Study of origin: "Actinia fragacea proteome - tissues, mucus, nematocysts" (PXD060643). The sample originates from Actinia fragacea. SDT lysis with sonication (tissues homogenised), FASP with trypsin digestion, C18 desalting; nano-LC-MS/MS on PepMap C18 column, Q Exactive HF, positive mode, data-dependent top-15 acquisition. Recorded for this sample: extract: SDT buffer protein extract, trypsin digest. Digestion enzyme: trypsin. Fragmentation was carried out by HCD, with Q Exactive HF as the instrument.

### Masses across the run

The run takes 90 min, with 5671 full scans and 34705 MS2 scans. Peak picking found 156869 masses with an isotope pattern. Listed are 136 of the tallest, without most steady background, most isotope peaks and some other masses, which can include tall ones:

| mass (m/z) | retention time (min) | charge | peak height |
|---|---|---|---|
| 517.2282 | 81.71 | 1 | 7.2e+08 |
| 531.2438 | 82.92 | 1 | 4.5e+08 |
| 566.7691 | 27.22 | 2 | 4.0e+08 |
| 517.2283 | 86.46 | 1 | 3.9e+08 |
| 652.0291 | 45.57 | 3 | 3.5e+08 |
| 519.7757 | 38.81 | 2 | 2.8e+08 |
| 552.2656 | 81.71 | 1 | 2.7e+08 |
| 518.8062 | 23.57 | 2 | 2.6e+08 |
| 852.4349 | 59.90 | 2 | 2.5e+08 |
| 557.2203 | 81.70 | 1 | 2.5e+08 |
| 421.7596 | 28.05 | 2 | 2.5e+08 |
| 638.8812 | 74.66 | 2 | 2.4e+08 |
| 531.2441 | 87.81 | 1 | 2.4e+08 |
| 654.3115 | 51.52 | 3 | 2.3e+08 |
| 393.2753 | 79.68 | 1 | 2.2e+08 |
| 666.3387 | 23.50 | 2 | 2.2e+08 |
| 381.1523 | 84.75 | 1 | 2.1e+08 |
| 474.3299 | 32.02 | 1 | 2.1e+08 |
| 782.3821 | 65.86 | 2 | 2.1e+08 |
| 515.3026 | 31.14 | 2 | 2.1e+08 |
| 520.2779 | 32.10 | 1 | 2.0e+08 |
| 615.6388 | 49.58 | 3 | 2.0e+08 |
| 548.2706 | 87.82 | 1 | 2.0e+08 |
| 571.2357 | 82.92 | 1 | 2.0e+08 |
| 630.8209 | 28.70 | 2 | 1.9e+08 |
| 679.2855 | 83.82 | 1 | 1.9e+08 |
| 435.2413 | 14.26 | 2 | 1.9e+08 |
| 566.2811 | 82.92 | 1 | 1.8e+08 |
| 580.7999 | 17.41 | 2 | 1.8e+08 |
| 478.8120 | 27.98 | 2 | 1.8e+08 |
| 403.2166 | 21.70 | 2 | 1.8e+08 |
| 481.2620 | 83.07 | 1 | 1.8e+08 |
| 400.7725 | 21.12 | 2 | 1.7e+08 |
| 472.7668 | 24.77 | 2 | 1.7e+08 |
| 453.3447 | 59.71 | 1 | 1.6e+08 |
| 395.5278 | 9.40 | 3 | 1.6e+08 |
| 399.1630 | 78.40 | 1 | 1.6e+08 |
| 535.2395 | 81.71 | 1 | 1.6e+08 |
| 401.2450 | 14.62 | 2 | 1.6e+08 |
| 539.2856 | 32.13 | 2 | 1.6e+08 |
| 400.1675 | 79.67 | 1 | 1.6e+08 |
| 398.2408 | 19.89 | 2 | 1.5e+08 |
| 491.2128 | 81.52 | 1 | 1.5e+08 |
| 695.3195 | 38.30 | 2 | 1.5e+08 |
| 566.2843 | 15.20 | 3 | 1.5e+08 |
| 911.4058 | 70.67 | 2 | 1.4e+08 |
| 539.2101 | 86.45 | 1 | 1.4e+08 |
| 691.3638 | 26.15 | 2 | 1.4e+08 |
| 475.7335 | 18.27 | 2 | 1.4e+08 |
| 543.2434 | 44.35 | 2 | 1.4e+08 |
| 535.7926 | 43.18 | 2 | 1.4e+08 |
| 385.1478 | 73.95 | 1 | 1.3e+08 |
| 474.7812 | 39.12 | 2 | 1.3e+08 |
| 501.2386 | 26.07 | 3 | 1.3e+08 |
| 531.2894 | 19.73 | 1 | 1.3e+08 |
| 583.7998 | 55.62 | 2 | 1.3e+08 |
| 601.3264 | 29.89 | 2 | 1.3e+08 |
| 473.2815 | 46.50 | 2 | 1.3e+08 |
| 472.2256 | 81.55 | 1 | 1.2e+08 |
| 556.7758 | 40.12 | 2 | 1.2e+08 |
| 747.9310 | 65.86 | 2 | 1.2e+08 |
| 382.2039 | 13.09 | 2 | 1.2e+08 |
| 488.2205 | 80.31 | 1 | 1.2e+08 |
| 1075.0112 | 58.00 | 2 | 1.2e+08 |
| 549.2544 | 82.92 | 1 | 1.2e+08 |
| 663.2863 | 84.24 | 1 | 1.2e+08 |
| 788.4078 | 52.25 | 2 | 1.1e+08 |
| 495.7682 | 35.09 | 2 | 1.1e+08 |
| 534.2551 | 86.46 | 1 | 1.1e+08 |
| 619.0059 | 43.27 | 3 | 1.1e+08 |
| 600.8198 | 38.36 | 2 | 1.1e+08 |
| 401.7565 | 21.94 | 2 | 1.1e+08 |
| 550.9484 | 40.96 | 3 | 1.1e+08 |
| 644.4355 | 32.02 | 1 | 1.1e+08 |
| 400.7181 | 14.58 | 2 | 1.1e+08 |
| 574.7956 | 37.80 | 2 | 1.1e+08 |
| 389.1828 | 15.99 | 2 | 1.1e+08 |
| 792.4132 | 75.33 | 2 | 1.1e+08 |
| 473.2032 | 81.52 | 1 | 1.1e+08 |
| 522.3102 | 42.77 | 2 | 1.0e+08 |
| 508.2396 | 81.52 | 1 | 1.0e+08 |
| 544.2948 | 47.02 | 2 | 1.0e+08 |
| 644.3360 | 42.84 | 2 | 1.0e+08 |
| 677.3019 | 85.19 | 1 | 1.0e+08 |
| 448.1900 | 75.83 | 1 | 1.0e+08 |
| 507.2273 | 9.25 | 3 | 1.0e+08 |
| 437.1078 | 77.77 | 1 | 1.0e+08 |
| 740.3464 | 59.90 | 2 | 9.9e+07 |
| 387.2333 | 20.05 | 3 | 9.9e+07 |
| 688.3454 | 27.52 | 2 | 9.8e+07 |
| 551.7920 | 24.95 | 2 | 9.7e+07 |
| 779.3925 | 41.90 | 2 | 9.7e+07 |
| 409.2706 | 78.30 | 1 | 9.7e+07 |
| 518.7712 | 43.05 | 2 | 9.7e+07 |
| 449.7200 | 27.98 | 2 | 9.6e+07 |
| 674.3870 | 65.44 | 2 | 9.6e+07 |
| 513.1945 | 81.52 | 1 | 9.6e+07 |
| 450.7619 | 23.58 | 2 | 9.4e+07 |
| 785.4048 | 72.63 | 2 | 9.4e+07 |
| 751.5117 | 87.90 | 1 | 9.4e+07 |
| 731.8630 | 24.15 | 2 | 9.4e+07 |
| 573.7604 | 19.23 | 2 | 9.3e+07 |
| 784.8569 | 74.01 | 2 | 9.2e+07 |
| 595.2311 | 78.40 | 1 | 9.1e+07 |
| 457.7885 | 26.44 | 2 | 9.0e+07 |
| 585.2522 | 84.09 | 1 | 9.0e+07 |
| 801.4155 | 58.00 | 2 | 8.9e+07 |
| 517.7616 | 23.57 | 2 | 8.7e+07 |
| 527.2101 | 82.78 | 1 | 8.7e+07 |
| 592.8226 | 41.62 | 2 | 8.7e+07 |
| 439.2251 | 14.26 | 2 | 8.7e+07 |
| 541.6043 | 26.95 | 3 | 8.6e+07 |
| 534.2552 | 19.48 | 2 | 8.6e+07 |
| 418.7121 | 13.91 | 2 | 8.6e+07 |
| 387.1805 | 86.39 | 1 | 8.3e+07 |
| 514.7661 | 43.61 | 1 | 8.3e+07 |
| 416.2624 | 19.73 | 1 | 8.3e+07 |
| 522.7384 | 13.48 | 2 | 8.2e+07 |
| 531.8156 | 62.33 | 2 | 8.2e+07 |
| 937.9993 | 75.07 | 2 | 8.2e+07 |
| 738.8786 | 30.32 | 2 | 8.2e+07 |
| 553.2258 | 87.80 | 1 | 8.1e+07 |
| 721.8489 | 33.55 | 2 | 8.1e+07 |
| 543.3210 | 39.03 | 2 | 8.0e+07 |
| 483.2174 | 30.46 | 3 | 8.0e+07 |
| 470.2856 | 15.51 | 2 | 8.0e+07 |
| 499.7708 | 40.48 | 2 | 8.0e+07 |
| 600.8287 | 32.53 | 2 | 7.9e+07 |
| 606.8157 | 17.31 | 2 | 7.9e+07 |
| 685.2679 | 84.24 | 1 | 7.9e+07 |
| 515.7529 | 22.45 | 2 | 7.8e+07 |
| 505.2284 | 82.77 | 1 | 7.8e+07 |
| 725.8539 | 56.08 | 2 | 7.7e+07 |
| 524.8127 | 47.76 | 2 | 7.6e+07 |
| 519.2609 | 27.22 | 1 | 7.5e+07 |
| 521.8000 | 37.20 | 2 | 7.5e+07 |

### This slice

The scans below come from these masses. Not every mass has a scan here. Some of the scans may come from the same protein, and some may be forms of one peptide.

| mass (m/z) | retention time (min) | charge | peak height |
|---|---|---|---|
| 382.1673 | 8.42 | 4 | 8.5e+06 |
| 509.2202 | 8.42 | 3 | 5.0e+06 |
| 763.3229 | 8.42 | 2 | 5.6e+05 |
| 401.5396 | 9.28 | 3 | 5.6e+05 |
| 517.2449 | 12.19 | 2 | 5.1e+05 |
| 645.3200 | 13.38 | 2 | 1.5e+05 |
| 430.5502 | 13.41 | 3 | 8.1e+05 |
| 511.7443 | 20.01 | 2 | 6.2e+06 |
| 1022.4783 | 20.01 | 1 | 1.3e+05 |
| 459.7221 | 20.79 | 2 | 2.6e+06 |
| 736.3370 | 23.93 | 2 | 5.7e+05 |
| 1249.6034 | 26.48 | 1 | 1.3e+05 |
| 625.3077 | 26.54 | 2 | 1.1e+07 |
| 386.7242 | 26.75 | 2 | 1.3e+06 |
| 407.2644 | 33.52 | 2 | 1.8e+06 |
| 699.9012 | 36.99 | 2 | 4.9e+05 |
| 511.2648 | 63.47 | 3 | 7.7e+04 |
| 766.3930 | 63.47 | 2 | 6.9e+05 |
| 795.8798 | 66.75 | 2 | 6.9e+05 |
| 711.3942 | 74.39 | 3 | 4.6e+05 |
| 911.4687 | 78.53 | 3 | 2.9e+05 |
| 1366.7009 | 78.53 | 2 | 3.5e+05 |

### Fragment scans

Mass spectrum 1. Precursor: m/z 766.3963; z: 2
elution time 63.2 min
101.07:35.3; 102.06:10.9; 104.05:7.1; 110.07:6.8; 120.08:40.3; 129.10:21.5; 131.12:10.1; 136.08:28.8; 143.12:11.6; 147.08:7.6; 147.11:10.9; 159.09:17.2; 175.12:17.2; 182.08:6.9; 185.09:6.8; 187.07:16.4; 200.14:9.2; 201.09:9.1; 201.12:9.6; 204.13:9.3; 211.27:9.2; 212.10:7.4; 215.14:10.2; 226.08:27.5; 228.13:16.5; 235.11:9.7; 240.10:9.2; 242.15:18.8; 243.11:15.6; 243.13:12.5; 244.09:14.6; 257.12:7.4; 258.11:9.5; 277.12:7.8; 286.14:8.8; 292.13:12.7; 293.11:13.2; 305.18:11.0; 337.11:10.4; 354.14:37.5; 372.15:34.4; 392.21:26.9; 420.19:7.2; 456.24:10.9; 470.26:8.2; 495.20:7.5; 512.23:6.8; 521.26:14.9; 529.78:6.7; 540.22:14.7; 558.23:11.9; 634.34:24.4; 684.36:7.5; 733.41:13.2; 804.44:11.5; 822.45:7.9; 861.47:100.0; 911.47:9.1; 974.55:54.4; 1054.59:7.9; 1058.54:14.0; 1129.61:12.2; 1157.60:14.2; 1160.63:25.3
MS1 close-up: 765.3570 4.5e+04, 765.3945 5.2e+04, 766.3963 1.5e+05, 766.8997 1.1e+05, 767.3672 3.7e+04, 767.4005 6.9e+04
Ion assignments: 101.07 -> imm(Q); 102.06 -> a1; 129.10 -> y1-H2O; 147.11 -> y1; 159.09 -> imm(W); 204.13 -> y2; 215.14 -> internal LE-CO; 226.08 -> b2-H2O; 228.13 -> internal GAV; 242.15 -> internal LGA; 243.11 -> internal NQ; 243.13 -> internal LE; 244.09 -> b2; 305.18 -> y3; 354.14 -> b3-H2O; 372.15 -> b3; 392.21 -> y4; 521.26 -> y5; 540.22 -> b4-H2O; 558.23 -> b4; 634.34 -> y6; 733.41 -> y7; 804.44 -> y8; 861.47 -> y9; 974.55 -> y10; 1160.63 -> y11
Ranked matches:
- Q(+0.98)NQWLGAVLESTGK (0.95)
Protein: Integrin alpha-9-like isoform X1 (LOC116307695, A0A6P8J1S0, Actinia tenebrosa)

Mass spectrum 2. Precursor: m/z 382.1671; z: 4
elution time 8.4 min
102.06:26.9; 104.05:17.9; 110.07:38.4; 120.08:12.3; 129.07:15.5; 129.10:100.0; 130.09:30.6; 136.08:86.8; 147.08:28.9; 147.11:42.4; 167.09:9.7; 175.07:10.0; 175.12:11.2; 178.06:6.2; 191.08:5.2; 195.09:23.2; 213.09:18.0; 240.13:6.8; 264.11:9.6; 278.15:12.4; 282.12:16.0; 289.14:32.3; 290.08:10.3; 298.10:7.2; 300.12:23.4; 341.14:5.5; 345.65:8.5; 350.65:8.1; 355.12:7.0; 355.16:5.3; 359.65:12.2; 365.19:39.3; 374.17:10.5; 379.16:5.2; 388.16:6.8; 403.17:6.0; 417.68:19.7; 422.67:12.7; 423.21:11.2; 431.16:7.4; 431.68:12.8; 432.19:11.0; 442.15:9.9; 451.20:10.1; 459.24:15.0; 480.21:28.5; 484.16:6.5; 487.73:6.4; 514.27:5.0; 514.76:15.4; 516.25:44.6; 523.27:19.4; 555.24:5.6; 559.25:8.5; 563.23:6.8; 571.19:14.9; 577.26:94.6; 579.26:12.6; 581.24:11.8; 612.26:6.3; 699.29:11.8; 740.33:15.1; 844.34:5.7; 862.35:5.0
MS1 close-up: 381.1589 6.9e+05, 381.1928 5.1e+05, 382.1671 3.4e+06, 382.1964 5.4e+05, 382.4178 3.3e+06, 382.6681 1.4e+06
Ion assignments: 102.06 -> imm(E); 104.05 -> imm(M); 110.07 -> imm(H); 129.10 -> y1-H2O; 130.09 -> y1-NH3; 136.08 -> imm(Y); 147.08 -> a2; 147.11 -> y1; 167.09 -> internal GH-CO; 175.07 -> b2; 195.09 -> internal GH; 213.09 -> internal PD; 264.11 -> internal SGH-H2O; 278.15 -> y2; 282.12 -> internal SGH; 289.14 -> y5^2; 290.08 -> internal C(+57.02)E; 298.10 -> internal HC(+57.02); 300.12 -> internal PDS; 355.12 -> internal GHC(+57.02); 365.19 -> y3; 431.16 -> internal PDSM; 432.19 -> y10^3; 442.15 -> internal SGHC(+57.02); 451.20 -> y11^3; 480.21 -> y4; 484.16 -> internal GHC(+57.02)E; 555.24 -> internal HC(+57.02)EK; 559.25 -> y5-H2O; 577.26 -> y5; 579.26 -> y9^2; 581.24 -> b10^2; 740.33 -> y6
Ranked matches:
- SSGHC(+57.02)EKYPDSMK (0.99)
Protein: 50 kDa hatching enzyme-like (LOC116289245, A0A6P8H6G9, Actinia tenebrosa)

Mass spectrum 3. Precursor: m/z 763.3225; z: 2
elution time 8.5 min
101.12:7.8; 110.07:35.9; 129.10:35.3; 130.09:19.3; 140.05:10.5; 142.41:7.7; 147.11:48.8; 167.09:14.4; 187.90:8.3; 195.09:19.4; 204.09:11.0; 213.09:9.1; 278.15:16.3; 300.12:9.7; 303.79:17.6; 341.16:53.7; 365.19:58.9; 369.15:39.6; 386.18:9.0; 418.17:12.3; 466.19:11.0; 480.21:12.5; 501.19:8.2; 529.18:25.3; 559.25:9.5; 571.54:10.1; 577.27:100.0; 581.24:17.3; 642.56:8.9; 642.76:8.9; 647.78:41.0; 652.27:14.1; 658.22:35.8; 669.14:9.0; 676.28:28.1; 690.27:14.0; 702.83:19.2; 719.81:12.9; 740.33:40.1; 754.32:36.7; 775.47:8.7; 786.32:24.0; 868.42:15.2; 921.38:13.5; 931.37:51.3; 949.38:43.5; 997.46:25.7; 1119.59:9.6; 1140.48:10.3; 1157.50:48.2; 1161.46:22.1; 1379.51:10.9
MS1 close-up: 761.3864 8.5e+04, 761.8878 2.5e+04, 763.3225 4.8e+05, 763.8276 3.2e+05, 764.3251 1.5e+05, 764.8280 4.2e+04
Same neutral mass as scan 2, in a different charge state and at about the same time. Recurring here: that scan's b10^2, y1, y2, y3, y4, y5 and y6.
Ion assignments: 110.07 -> imm(H); 129.10 -> y1-H2O; 130.09 -> y1-NH3; 147.11 -> y1; 167.09 -> internal GH-CO; 195.09 -> internal GH; 213.09 -> internal PD; 278.15 -> y2; 300.12 -> internal PDS; 341.16 -> a4; 365.19 -> y3; 369.15 -> b4; 418.17 -> internal C(+57.02)EK; 466.19 -> b8-H2O^2; 480.21 -> y4; 501.19 -> a5; 529.18 -> b5; 559.25 -> y5-H2O; 577.27 -> y5; 581.24 -> b10^2; 647.78 -> y10^2; 658.22 -> b6; 676.28 -> y11^2; 690.27 -> b12^2; 719.81 -> y12^2; 740.33 -> y6; 754.32 -> precursor-H2O^2; 786.32 -> b7; 868.42 -> y7; 921.38 -> a8; 931.37 -> b8-H2O; 949.38 -> b8; 997.46 -> y8; 1140.48 -> y9-NH3; 1157.50 -> y9; 1161.46 -> b10; 1379.51 -> b12
Ranked matches:
- SSGHC(+57.02)EKYPDSMK (0.99)
Protein: 50 kDa hatching enzyme-like (LOC116289245, A0A6P8H6G9, Actinia tenebrosa)

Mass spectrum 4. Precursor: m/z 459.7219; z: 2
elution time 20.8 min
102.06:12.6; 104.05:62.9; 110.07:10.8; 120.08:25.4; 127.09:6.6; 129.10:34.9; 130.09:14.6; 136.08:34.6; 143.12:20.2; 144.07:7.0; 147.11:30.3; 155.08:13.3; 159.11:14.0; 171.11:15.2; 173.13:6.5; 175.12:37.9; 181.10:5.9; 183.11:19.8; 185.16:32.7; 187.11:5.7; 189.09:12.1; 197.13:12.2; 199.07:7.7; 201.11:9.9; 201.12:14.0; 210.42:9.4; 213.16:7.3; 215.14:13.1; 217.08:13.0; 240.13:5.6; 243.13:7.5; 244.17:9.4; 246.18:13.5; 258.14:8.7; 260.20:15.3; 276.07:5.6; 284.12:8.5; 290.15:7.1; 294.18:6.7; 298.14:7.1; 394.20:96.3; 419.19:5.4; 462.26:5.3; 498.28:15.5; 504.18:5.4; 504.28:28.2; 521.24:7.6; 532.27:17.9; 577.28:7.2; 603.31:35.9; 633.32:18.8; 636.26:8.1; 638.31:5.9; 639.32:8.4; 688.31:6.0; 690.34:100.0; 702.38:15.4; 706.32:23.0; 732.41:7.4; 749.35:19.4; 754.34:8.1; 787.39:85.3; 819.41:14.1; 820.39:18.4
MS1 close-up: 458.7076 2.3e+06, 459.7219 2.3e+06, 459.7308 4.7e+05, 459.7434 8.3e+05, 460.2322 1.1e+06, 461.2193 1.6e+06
Ion assignments: 102.06 -> imm(E); 104.05 -> imm(M); 175.12 -> y1; 201.11 -> a2; 284.12 -> internal PGE; 394.20 -> y7^2; 504.28 -> y4; 633.32 -> y5; 690.34 -> y6; 787.39 -> y7
Ranked matches:
- MPGESLER (0.99)
Protein: Major vault protein (LOC116290889, A0A6P8HMK9, Actinia tenebrosa)

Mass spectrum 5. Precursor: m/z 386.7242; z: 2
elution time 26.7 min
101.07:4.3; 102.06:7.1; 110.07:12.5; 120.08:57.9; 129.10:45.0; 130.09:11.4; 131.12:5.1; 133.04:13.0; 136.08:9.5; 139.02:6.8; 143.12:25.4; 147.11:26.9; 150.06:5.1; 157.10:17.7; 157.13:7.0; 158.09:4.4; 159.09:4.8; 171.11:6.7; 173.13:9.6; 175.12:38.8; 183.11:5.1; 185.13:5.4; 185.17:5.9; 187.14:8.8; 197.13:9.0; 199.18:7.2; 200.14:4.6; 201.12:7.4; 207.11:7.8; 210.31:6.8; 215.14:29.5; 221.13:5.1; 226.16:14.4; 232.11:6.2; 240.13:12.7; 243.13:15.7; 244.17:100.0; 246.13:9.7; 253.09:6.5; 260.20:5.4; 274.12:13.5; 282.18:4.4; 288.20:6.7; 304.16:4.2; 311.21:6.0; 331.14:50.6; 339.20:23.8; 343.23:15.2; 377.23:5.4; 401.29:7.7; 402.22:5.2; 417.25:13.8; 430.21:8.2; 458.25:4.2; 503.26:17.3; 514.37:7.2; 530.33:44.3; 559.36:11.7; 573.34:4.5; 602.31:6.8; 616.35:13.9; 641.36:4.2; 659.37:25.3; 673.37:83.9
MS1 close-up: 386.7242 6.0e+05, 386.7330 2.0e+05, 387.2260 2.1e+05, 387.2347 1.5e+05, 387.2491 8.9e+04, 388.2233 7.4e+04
Ion assignments: 129.10 -> a2; 130.09 -> y1-NH3; 133.04 -> imm(C(cam)); 147.11 -> y1; 157.10 -> b2; 226.16 -> y2-H2O; 244.17 -> y2; 331.14 -> internal GLC(+57.02); 343.23 -> y3; 402.22 -> a4; 430.21 -> b4; 503.26 -> y4; 616.35 -> y5; 673.37 -> y6
Ranked matches:
- VGLC(+57.02)VPK (0.99)
Protein: Nose resistant to fluoxetine protein 6-like isoform X2 (LOC116292482, A0A6P8HSQ2, Actinia tenebrosa)

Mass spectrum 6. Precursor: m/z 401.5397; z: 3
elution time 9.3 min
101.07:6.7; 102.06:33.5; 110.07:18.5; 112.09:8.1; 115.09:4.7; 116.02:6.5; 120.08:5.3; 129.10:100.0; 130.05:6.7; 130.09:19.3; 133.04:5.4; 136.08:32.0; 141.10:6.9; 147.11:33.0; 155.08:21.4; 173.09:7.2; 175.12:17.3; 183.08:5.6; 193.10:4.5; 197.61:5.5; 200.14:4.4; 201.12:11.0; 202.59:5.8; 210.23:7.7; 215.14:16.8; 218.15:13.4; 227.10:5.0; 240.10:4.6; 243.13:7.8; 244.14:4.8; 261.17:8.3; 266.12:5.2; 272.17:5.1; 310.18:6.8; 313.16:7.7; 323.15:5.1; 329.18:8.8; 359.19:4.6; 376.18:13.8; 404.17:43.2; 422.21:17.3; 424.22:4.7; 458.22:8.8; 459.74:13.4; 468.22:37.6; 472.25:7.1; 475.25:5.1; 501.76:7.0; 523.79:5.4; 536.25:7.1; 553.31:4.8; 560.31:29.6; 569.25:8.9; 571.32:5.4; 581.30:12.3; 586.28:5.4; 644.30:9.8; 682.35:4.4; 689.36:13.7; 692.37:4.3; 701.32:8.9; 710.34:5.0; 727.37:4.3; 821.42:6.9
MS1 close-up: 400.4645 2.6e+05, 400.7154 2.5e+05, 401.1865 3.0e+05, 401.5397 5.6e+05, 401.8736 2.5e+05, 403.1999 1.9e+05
Ion assignments: 101.07 -> imm(Q); 102.06 -> a1; 112.09 -> imm(R-NH3); 129.10 -> y1-H2O; 130.09 -> y1-NH3; 147.11 -> y1; 173.09 -> a2; 183.08 -> b2-H2O; 200.14 -> y2-H2O; 201.12 -> y2-NH3; 218.15 -> y2; 329.18 -> y3-H2O; 359.19 -> y6^2; 458.22 -> y4-NH3; 468.22 -> b4-H2O; 475.25 -> y4; 501.76 -> y8^2; 581.30 -> b5-H2O; 586.28 -> y5-H2O; 710.34 -> b6-H2O
Ranked matches:
- EAERLEQEAK (0.99)
Protein: Major vault protein (LOC116290889, A0A6P8HMK9, Actinia tenebrosa)

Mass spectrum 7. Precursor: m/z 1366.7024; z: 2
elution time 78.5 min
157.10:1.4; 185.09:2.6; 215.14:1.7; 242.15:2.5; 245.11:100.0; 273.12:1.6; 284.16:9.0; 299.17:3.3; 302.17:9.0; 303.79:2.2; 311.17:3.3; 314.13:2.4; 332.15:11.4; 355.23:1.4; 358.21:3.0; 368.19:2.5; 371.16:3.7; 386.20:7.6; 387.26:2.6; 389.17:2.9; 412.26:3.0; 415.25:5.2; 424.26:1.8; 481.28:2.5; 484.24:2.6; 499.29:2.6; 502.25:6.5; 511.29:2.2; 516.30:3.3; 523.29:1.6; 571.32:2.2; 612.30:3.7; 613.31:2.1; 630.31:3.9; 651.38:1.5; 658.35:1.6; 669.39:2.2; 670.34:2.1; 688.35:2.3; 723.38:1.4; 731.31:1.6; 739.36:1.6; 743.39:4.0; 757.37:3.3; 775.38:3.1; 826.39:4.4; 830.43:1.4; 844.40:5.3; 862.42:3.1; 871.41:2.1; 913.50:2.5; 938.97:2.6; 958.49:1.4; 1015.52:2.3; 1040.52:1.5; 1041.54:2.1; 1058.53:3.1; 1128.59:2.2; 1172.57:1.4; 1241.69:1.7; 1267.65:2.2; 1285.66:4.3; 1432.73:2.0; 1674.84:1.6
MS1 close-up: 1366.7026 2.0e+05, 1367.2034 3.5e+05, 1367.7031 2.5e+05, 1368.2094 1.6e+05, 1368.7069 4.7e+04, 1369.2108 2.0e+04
Ion assignments: 157.10 -> internal SP-CO; 185.09 -> internal SP; 215.14 -> internal TL; 242.15 -> internal IGA; 245.11 -> y2; 284.16 -> b3-H2O; 299.17 -> internal QGL; 302.17 -> b3; 311.17 -> internal PVN; 314.13 -> y3-H2O; 332.15 -> y3; 355.23 -> internal LIGA; 371.16 -> y4-H2O; 387.26 -> a4; 389.17 -> y4; 412.26 -> internal QGLI; 415.25 -> b4; 424.26 -> internal PVNL; 484.24 -> y5-H2O; 502.25 -> y5; 516.30 -> b5; 571.32 -> internal PVNLF; 612.30 -> y7-H2O; 613.31 -> b6-H2O; 630.31 -> y7; 658.35 -> internal PVNLFS; 670.34 -> b7-H2O; 688.35 -> b7; 743.39 -> y8; 757.37 -> b8-H2O; 775.38 -> b8; 844.40 -> b9-H2O; 862.42 -> b9; 913.50 -> y10; 1040.52 -> b11-H2O; 1058.53 -> b11; 1172.57 -> b12; 1267.65 -> b13-H2O; 1285.66 -> b13; 1432.73 -> b14; 1674.84 -> b17-NH3
Ranked matches:
- STLITDGSSPVNLFSTAQGLIGALGSPE (0.99)
Protein: Major vault protein (LOC116290889, A0A6P8HMK9, Actinia tenebrosa)

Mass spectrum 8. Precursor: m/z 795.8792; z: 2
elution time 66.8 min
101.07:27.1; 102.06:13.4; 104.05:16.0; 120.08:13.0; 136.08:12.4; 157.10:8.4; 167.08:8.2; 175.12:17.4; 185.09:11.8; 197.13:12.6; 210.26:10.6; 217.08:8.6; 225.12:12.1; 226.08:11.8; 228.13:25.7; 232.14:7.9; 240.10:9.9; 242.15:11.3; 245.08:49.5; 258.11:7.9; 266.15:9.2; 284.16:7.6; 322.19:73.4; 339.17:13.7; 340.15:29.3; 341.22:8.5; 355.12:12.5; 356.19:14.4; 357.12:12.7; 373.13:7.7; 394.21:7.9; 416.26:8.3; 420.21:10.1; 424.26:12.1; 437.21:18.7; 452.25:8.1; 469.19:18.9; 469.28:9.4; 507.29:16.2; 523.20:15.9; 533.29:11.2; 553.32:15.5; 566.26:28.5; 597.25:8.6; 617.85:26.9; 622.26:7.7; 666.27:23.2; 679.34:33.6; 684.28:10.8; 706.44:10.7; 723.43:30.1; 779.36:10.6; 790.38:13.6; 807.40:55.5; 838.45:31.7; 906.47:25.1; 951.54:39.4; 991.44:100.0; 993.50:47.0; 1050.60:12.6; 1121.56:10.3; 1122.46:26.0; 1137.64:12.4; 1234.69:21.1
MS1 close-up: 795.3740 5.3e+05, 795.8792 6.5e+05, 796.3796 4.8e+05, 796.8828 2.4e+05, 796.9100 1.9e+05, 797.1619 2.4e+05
Ion assignments: 101.07 -> a2; 104.05 -> imm(M); 242.15 -> b3; 339.17 -> b4-NH3; 341.22 -> internal LNL; 356.19 -> b4; 420.21 -> y4; 452.25 -> b5-NH3; 469.28 -> b5; 533.29 -> y5; 779.36 -> y7; 991.44 -> y9
Ranked matches:
- GALNLMPDMDLTGDK (0.99)
Protein: Integrin alpha-9-like isoform X1 (LOC116307695, A0A6P8J1S0, Actinia tenebrosa)

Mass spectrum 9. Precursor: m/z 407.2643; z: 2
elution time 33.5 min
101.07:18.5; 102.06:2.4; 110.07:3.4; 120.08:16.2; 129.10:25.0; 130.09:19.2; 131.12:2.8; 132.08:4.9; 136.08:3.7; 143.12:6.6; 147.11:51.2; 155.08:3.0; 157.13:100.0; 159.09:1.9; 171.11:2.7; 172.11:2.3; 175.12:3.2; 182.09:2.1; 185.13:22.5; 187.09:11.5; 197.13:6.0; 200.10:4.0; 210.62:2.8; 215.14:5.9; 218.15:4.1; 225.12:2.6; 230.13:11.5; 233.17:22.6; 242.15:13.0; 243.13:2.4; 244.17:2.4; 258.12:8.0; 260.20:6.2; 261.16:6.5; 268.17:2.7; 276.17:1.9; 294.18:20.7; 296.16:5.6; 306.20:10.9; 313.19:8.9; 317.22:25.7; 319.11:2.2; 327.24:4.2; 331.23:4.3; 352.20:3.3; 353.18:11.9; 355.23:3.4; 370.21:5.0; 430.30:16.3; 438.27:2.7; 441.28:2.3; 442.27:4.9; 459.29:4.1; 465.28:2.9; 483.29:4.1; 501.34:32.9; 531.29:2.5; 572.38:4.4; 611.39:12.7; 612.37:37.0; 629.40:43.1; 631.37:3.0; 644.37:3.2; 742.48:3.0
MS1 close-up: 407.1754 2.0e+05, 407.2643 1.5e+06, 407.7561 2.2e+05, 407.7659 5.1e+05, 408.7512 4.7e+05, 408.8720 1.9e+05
Ion assignments: 101.07 -> imm(Q); 129.10 -> y1-H2O; 130.09 -> y1-NH3; 143.12 -> internal LG-CO; 147.11 -> y1; 157.13 -> a2; 171.11 -> internal LG; 172.11 -> internal QA-CO; 185.13 -> b2; 200.10 -> internal QA; 242.15 -> internal LQ; 260.20 -> y2; 296.16 -> b3-NH3; 313.19 -> b3; 317.22 -> y3; 355.23 -> internal ALGL; 370.21 -> internal QALG; 430.30 -> y4; 501.34 -> y5; 612.37 -> y6-NH3; 629.40 -> y6; 742.48 -> y7
Ranked matches:
- ALQALGLK (0.99)
Protein: Splicing factor 3A subunit 3-like (LOC116306801, A0A6P8IZZ4, Actinia tenebrosa)

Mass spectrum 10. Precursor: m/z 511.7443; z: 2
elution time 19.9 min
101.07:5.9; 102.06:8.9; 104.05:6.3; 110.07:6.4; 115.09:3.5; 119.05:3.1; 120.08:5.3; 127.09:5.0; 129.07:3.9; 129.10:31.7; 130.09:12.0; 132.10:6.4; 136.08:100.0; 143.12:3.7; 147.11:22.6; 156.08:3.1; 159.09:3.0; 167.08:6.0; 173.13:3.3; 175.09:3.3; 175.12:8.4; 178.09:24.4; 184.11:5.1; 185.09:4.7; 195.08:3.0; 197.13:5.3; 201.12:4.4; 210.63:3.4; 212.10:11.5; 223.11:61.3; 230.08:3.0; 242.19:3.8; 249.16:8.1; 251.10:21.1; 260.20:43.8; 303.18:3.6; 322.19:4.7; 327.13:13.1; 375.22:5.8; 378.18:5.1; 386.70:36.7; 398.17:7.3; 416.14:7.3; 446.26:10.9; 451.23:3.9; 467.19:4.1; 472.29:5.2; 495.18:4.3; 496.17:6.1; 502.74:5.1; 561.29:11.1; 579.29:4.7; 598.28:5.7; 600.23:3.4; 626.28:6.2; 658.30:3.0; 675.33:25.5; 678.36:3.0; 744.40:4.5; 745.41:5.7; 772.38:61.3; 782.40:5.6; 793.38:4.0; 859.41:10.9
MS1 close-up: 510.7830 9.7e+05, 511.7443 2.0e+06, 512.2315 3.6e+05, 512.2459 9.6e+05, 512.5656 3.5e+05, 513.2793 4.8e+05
Ion assignments: 129.10 -> y1-H2O; 130.09 -> y1-NH3; 136.08 -> imm(Y); 147.11 -> y1; 167.08 -> internal SP-H2O; 184.11 -> internal PN-CO; 185.09 -> internal SP; 212.10 -> internal PN; 223.11 -> a2; 230.08 -> internal ND; 242.19 -> y2-H2O; 251.10 -> b2; 260.20 -> y2; 327.13 -> internal PND; 375.22 -> y3; 378.18 -> y7-NH3^2; 386.70 -> y7^2; 398.17 -> internal PNDA; 416.14 -> internal NDAD; 446.26 -> y4; 502.74 -> precursor-H2O^2; 561.29 -> y5; 626.28 -> internal PNDADL; 658.30 -> y6-NH3; 675.33 -> y6; 772.38 -> y7; 859.41 -> y8
Ranked matches:
- YSPNDADLK (0.99)
Protein: 50 kDa hatching enzyme-like (LOC116289245, A0A6P8H6G9, Actinia tenebrosa)

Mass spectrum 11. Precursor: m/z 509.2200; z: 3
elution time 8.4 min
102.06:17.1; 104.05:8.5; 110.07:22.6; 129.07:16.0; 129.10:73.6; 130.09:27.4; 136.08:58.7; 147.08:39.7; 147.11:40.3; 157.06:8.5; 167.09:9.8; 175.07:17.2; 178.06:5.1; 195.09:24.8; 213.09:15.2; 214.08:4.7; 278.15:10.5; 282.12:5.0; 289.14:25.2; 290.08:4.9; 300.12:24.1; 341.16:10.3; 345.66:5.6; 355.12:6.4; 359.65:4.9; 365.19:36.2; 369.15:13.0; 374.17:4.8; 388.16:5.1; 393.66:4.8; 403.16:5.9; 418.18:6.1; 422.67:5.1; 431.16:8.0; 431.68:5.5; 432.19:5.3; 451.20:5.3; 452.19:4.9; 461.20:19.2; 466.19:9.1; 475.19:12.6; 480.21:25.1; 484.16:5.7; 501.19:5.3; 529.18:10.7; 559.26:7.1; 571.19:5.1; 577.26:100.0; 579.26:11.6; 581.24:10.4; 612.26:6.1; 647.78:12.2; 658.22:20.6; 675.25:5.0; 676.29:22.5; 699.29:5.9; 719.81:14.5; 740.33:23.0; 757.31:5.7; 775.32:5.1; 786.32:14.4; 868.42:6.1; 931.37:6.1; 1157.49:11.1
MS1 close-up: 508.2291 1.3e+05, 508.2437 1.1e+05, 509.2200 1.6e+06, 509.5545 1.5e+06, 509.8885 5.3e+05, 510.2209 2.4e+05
Same neutral mass as scan 2, at another charge and at about the same time. Shared peaks include that scan's y3, y4, y5, y5^2, y6, y9^2, y10^3 and y11^3.
Ion assignments: 102.06 -> imm(E); 104.05 -> imm(M); 110.07 -> imm(H); 129.10 -> y1-H2O; 130.09 -> y1-NH3; 136.08 -> imm(Y); 147.08 -> a2; 147.11 -> y1; 157.06 -> b2-H2O; 167.09 -> internal GH-CO; 175.07 -> b2; 195.09 -> internal GH; 213.09 -> internal PD; 214.08 -> b3-H2O; 278.15 -> y2; 289.14 -> y5^2; 290.08 -> internal C(+57.02)E; 300.12 -> internal PDS; 341.16 -> a4; 355.12 -> internal GHC(+57.02); 365.19 -> y3; 369.15 -> b4; 393.66 -> b7^2; 418.18 -> internal C(+57.02)EK; 431.16 -> internal PDSM; 432.19 -> y10^3; 451.20 -> y11^3; 466.19 -> b8-H2O^2; 475.19 -> b8^2; 480.21 -> y4; 484.16 -> internal GHC(+57.02)E; 501.19 -> a5; 529.18 -> b5; 559.26 -> y5-H2O; 577.26 -> y5; 579.26 -> y9^2; 581.24 -> b10^2; 647.78 -> y10^2; 658.22 -> b6; 676.29 -> y11^2; 719.81 -> y12^2; 740.33 -> y6; 786.32 -> b7; 868.42 -> y7; 931.37 -> b8-H2O; 1157.49 -> y9
Ranked matches:
- SSGHC(+57.02)EKYPDSMK (0.99)
Protein: 50 kDa hatching enzyme-like (LOC116289245, A0A6P8H6G9, Actinia tenebrosa)

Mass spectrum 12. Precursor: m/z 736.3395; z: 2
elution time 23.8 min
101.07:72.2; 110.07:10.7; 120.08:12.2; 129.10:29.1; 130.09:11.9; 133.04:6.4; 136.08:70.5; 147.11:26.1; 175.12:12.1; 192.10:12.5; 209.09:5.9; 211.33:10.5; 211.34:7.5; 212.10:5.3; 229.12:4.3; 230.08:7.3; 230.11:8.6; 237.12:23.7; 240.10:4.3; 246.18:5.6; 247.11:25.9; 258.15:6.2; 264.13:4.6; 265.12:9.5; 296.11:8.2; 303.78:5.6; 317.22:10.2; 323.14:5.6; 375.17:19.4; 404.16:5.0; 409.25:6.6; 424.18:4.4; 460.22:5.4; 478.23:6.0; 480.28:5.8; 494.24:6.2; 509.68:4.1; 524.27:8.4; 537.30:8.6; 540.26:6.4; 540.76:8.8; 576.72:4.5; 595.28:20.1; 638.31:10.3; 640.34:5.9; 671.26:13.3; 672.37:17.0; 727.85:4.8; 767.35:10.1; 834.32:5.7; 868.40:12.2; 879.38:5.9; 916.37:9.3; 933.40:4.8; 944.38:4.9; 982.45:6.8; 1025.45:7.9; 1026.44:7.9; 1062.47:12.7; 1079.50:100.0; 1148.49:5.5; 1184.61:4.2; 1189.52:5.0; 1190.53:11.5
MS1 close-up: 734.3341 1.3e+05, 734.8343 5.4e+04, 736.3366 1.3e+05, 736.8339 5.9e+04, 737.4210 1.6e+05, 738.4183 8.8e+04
Ion assignments: 101.07 -> imm(Q); 129.10 -> y1-H2O; 130.09 -> y1-NH3; 136.08 -> imm(Y); 147.11 -> y1; 212.10 -> internal PN; 230.11 -> internal TQ; 237.12 -> a2; 246.18 -> y2; 247.11 -> b2-H2O; 265.12 -> b2; 375.17 -> b3-H2O; 409.25 -> y3; 524.27 -> y4; 540.26 -> y9^2; 595.28 -> y10-H2O^2; 638.31 -> y5; 671.26 -> internal PNTEND; 767.35 -> y6; 868.40 -> y7; 982.45 -> y8; 1062.47 -> y9-NH3; 1079.50 -> y9; 1190.53 -> y10-NH3
Ranked matches:
- YTQPNTENDYVK (0.99)
Protein: Integrin alpha-9-like isoform X1 (LOC116307695, A0A6P8J1S0, Actinia tenebrosa)

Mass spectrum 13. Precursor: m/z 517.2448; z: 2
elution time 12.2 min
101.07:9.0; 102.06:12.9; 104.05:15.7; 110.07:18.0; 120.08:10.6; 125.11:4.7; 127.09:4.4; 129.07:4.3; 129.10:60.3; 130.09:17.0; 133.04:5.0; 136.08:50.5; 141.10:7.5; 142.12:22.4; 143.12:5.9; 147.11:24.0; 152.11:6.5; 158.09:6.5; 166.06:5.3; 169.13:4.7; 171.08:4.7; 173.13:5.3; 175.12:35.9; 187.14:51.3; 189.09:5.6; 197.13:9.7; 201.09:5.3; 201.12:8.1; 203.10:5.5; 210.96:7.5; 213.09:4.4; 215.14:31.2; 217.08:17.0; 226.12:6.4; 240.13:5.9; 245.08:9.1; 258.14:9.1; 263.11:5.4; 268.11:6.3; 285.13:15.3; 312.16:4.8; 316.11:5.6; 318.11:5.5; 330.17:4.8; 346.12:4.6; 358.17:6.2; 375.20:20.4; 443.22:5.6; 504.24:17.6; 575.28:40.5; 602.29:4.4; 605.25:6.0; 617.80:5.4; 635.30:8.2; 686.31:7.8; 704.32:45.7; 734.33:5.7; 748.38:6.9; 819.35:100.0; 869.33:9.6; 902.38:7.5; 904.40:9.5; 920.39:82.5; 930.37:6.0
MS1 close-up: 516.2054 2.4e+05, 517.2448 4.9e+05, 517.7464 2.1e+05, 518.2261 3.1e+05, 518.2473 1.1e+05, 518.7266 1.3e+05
Ion assignments: 102.06 -> imm(E); 158.09 -> y1-NH3; 175.12 -> y1; 187.14 -> a2; 189.09 -> internal TD-CO; 197.13 -> b2-H2O; 201.09 -> internal EA; 215.14 -> b2; 217.08 -> internal TD; 245.08 -> internal DE; 312.16 -> b3-H2O; 316.11 -> internal DEA; 330.17 -> b3; 346.12 -> internal TDE; 358.17 -> y3-NH3; 375.20 -> y3; 504.24 -> y4; 575.28 -> y5; 686.31 -> y6-H2O; 704.32 -> y6; 819.35 -> y7; 902.38 -> y8-H2O; 920.39 -> y8
Ranked matches:
- ITDEAEAER (0.99)
Protein: Major vault protein (LOC116290889, A0A6P8HMK9, Actinia tenebrosa)

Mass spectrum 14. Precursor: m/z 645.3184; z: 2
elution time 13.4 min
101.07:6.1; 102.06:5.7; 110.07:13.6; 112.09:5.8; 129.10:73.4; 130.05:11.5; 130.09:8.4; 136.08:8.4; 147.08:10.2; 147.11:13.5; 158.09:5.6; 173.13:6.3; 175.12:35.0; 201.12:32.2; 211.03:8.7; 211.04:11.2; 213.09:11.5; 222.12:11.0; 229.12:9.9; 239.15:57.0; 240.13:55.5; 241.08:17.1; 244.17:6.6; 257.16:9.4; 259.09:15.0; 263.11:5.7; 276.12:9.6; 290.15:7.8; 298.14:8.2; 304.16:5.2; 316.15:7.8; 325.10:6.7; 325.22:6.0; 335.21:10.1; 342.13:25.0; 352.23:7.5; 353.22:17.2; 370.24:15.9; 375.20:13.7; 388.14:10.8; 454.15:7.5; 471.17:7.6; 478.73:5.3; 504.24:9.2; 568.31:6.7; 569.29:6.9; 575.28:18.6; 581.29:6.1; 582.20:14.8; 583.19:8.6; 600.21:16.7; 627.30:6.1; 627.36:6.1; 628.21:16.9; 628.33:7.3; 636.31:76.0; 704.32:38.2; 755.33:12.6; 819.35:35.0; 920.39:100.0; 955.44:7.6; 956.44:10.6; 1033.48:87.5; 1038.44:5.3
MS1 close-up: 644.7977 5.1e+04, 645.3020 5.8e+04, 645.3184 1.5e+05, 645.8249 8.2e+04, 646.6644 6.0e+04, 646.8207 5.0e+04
Compared with scan 13, the neutral mass is about 256.15 Da heavier. Recurring here: that scan's y1, y3, y4, y5, y6, y7 and y8.
Ion assignments: 101.07 -> a1; 102.06 -> imm(E); 112.09 -> imm(R-NH3); 158.09 -> y1-NH3; 175.12 -> y1; 239.15 -> b2-H2O; 240.13 -> b2-NH3; 257.16 -> b2; 304.16 -> y2; 352.23 -> b3-H2O; 353.22 -> b3-NH3; 370.24 -> b3; 375.20 -> y3; 504.24 -> y4; 568.31 -> b5-H2O; 569.29 -> b5-NH3; 575.28 -> y5; 581.29 -> y10^2; 636.31 -> precursor-H2O^2; 704.32 -> y6; 819.35 -> y7; 920.39 -> y8; 1033.48 -> y9
Ranked matches:
- QKITDEAEAER (0.90)
Protein: Major vault protein (LOC116290889, A0A6P8HMK9, Actinia tenebrosa)

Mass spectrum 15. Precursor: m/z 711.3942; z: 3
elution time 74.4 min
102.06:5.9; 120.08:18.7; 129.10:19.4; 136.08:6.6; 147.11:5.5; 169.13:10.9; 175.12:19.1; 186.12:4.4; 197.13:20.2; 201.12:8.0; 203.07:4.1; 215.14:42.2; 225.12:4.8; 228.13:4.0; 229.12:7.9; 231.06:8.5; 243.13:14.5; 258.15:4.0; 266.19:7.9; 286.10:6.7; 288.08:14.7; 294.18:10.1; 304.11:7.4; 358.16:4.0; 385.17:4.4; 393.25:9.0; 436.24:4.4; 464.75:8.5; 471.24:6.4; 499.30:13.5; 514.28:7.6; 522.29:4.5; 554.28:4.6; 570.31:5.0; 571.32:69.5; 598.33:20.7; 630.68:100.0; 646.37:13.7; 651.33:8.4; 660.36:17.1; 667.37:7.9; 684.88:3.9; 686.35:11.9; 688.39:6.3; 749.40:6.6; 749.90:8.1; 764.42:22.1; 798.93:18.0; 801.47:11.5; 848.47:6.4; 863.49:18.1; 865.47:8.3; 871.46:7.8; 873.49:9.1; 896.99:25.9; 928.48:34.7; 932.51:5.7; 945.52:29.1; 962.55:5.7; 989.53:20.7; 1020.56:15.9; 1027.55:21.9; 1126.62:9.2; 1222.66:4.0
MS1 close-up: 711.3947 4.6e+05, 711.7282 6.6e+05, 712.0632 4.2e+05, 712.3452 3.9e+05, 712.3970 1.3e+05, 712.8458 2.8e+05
Ion assignments: 102.06 -> a1; 169.13 -> internal PV-CO; 175.12 -> y1; 186.12 -> internal GK; 197.13 -> internal PV; 201.12 -> internal VE-CO; 215.14 -> a2; 225.12 -> b2-H2O; 229.12 -> internal VE; 243.13 -> b2; 294.18 -> internal PPV; 358.16 -> internal VEE; 393.25 -> internal PPVV; 436.24 -> y8^2; 464.75 -> y9^2; 471.24 -> internal VEEL; 514.28 -> y10^2; 522.29 -> internal PPVVE; 554.28 -> internal PVVEE; 571.32 -> y5; 598.33 -> y17^3; 630.68 -> y18^3; 651.33 -> internal PPVVEE; 667.37 -> internal PVVEEL; 684.88 -> y13^2; 686.35 -> y6; 749.40 -> y14^2; 749.90 -> y14^2 iso1; 764.42 -> b7; 798.93 -> y15^2; 848.47 -> y16^2; 871.46 -> y8; 896.99 -> y17^2; 928.48 -> y9; 945.52 -> y18^2; 1027.55 -> y10; 1126.62 -> y11
Ranked matches:
- ELPPVVEELVVGGKDPLADR (0.99)
Protein: Major vault protein (LOC116290889, A0A6P8HMK9, Actinia tenebrosa)

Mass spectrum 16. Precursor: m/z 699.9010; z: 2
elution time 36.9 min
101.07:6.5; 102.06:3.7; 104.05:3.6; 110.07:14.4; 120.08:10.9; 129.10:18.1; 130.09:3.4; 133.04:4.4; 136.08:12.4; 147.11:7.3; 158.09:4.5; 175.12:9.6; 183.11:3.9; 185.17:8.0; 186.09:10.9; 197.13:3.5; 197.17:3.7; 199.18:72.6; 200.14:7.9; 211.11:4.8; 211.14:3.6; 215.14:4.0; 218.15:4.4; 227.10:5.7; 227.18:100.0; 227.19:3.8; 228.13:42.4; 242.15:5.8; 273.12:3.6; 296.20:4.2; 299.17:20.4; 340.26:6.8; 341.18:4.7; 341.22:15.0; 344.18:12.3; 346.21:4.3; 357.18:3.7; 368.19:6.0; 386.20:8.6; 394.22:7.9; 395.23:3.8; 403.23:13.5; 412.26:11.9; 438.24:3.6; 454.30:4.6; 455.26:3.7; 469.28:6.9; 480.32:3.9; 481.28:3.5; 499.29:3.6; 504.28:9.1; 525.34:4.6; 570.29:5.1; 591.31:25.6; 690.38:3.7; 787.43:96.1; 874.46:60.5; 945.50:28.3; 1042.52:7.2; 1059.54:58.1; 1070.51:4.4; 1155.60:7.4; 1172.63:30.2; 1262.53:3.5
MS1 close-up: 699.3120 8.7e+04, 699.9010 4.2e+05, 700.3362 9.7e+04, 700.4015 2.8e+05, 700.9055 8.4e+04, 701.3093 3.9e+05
Ion assignments: 101.07 -> imm(Q); 129.10 -> y1-H2O; 130.09 -> y1-NH3; 147.11 -> y1; 158.09 -> internal NA-CO; 186.09 -> internal NA; 197.13 -> internal PV; 199.18 -> a2; 200.14 -> y2-H2O; 218.15 -> y2; 227.18 -> b2; 228.13 -> internal IN; 273.12 -> internal NAS; 299.17 -> internal INA; 340.26 -> b3; 341.22 -> internal IIN; 346.21 -> y3; 386.20 -> y4-NH3; 394.22 -> y8^2; 403.23 -> y4; 412.26 -> internal IINA; 454.30 -> b4; 504.28 -> y5; 525.34 -> b5; 570.29 -> internal PVSTGQ; 591.31 -> y6; 690.38 -> y7; 787.43 -> y8; 874.46 -> y9; 945.50 -> y10; 1042.52 -> y11-NH3; 1059.54 -> y11; 1155.60 -> y12-NH3; 1172.63 -> y12
Ranked matches:
- IIINASPVSTGQAK (0.99)
Protein: Integrin alpha-9-like isoform X1 (LOC116307695, A0A6P8J1S0, Actinia tenebrosa)

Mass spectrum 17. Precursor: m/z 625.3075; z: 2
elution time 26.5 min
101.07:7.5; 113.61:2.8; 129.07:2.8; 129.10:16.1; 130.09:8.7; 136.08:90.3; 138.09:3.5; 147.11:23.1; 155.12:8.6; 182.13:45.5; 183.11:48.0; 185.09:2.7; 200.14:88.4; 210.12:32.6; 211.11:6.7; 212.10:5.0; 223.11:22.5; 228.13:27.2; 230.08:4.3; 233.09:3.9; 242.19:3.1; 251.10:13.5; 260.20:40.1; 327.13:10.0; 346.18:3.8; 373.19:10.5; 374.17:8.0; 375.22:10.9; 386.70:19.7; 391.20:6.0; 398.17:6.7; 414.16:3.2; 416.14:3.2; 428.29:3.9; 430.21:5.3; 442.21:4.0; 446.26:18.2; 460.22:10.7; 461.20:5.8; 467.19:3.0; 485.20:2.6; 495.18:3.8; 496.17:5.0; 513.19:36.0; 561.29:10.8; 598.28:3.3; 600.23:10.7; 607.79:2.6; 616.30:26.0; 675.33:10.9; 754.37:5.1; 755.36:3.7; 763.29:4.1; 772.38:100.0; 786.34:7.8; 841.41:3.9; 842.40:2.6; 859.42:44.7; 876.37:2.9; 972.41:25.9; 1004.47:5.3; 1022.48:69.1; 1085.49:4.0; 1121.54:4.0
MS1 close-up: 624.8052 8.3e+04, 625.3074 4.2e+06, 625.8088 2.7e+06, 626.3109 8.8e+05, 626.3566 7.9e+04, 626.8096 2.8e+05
Relative to scan 10, this peptide measures about 227.13 Da heavier. Shared peaks include scan 10's y2, y3, y4, y5, y6, y7, y7^2 and y8.
Ion assignments: 101.07 -> a1; 129.10 -> y1-H2O; 130.09 -> y1-NH3; 136.08 -> imm(Y); 147.11 -> y1; 185.09 -> internal SP; 200.14 -> a2; 210.12 -> b2-H2O; 211.11 -> b2-NH3; 212.10 -> internal PN; 223.11 -> internal YS-CO; 228.13 -> b2; 230.08 -> internal ND; 233.09 -> internal YS-H2O; 242.19 -> y2-H2O; 251.10 -> internal YS; 260.20 -> y2; 327.13 -> internal PND; 373.19 -> b3-H2O; 374.17 -> b3-NH3; 375.22 -> y3; 386.70 -> y7^2; 391.20 -> b3; 398.17 -> internal PNDA; 414.16 -> internal SPND; 416.14 -> internal NDAD; 430.21 -> y8^2; 446.26 -> y4; 460.22 -> b4-H2O; 461.20 -> b4-NH3; 513.19 -> internal PNDAD; 561.29 -> y5; 616.30 -> precursor-H2O^2; 675.33 -> y6; 754.37 -> y7-H2O; 755.36 -> y7-NH3; 772.38 -> y7; 786.34 -> b7-H2O; 841.41 -> y8-H2O; 859.42 -> y8; 972.41 -> b9-H2O; 1004.47 -> y9-H2O; 1022.48 -> y9; 1085.49 -> b10-H2O; 1121.54 -> y10
Ranked matches:
- QVYSPNDADLK (0.99)
Protein: 50 kDa hatching enzyme-like (LOC116289245, A0A6P8H6G9, Actinia tenebrosa)

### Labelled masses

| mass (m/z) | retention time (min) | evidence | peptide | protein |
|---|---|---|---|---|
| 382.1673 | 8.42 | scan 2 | SSGHC(+57.02)EKYPDSMK | 50 kDa hatching enzyme-like (A0A6P8H6G9) |
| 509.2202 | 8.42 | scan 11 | SSGHC(+57.02)EKYPDSMK | 50 kDa hatching enzyme-like (A0A6P8H6G9) |
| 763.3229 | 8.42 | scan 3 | SSGHC(+57.02)EKYPDSMK | 50 kDa hatching enzyme-like (A0A6P8H6G9) |
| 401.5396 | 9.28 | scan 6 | EAERLEQEAK | Major vault protein (A0A6P8HMK9) |
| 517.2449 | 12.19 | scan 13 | ITDEAEAER | Major vault protein (A0A6P8HMK9) |
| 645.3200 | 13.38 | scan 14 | QKITDEAEAER | Major vault protein (A0A6P8HMK9) |
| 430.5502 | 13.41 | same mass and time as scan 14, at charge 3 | QKITDEAEAER | Major vault protein (A0A6P8HMK9) |
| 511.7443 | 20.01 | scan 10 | YSPNDADLK | 50 kDa hatching enzyme-like (A0A6P8H6G9) |
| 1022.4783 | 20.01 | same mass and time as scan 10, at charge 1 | YSPNDADLK | 50 kDa hatching enzyme-like (A0A6P8H6G9) |
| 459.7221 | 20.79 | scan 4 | MPGESLER | Major vault protein (A0A6P8HMK9) |
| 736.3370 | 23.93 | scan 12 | YTQPNTENDYVK | Integrin alpha-9-like isoform X1 (A0A6P8J1S0) |
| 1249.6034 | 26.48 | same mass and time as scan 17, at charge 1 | QVYSPNDADLK | 50 kDa hatching enzyme-like (A0A6P8H6G9) |
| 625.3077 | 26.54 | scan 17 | QVYSPNDADLK | 50 kDa hatching enzyme-like (A0A6P8H6G9) |
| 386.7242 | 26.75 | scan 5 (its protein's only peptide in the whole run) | VGLC(+57.02)VPK | Nose resistant to fluoxetine protein 6-like isoform X2 (A0A6P8HSQ2) (rests on one peptide) |
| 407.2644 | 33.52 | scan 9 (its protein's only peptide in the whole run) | ALQALGLK | Splicing factor 3A subunit 3-like (A0A6P8IZZ4) (rests on one peptide) |
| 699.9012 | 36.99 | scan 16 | IIINASPVSTGQAK | Integrin alpha-9-like isoform X1 (A0A6P8J1S0) |
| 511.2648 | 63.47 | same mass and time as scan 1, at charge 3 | Q(+0.98)NQWLGAVLESTGK | Integrin alpha-9-like isoform X1 (A0A6P8J1S0) |
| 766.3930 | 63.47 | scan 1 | Q(+0.98)NQWLGAVLESTGK | Integrin alpha-9-like isoform X1 (A0A6P8J1S0) |
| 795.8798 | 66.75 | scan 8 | GALNLMPDMDLTGDK | Integrin alpha-9-like isoform X1 (A0A6P8J1S0) |
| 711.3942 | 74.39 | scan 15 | ELPPVVEELVVGGKDPLADR | Major vault protein (A0A6P8HMK9) |
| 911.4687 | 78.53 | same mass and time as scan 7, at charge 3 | STLITDGSSPVNLFSTAQGLIGALGSPE | Major vault protein (A0A6P8HMK9) |
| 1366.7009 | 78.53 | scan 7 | STLITDGSSPVNLFSTAQGLIGALGSPE | Major vault protein (A0A6P8HMK9) |

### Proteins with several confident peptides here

- Scans 1, 8, 12 and 16: 4 peptides of Integrin alpha-9-like isoform X1 (LOC116307695, A0A6P8J1S0, Actinia tenebrosa). These scans cover residues 126-139, 357-371 and 950-975 of its 1033 residues.
- Scans 2, 3, 10, 11 and 17: 3 peptides of 50 kDa hatching enzyme-like (LOC116289245, A0A6P8H6G9, Actinia tenebrosa). These scans cover residues 137-147 and 280-292 of its 302 residues.
- Scans 4, 6, 7, 13, 14 and 15: 6 peptides of Major vault protein (LOC116290889, A0A6P8HMK9, Actinia tenebrosa). These scans cover residues 316-323, 446-465, 693-702, 708-718 and 846-873 of its 873 residues.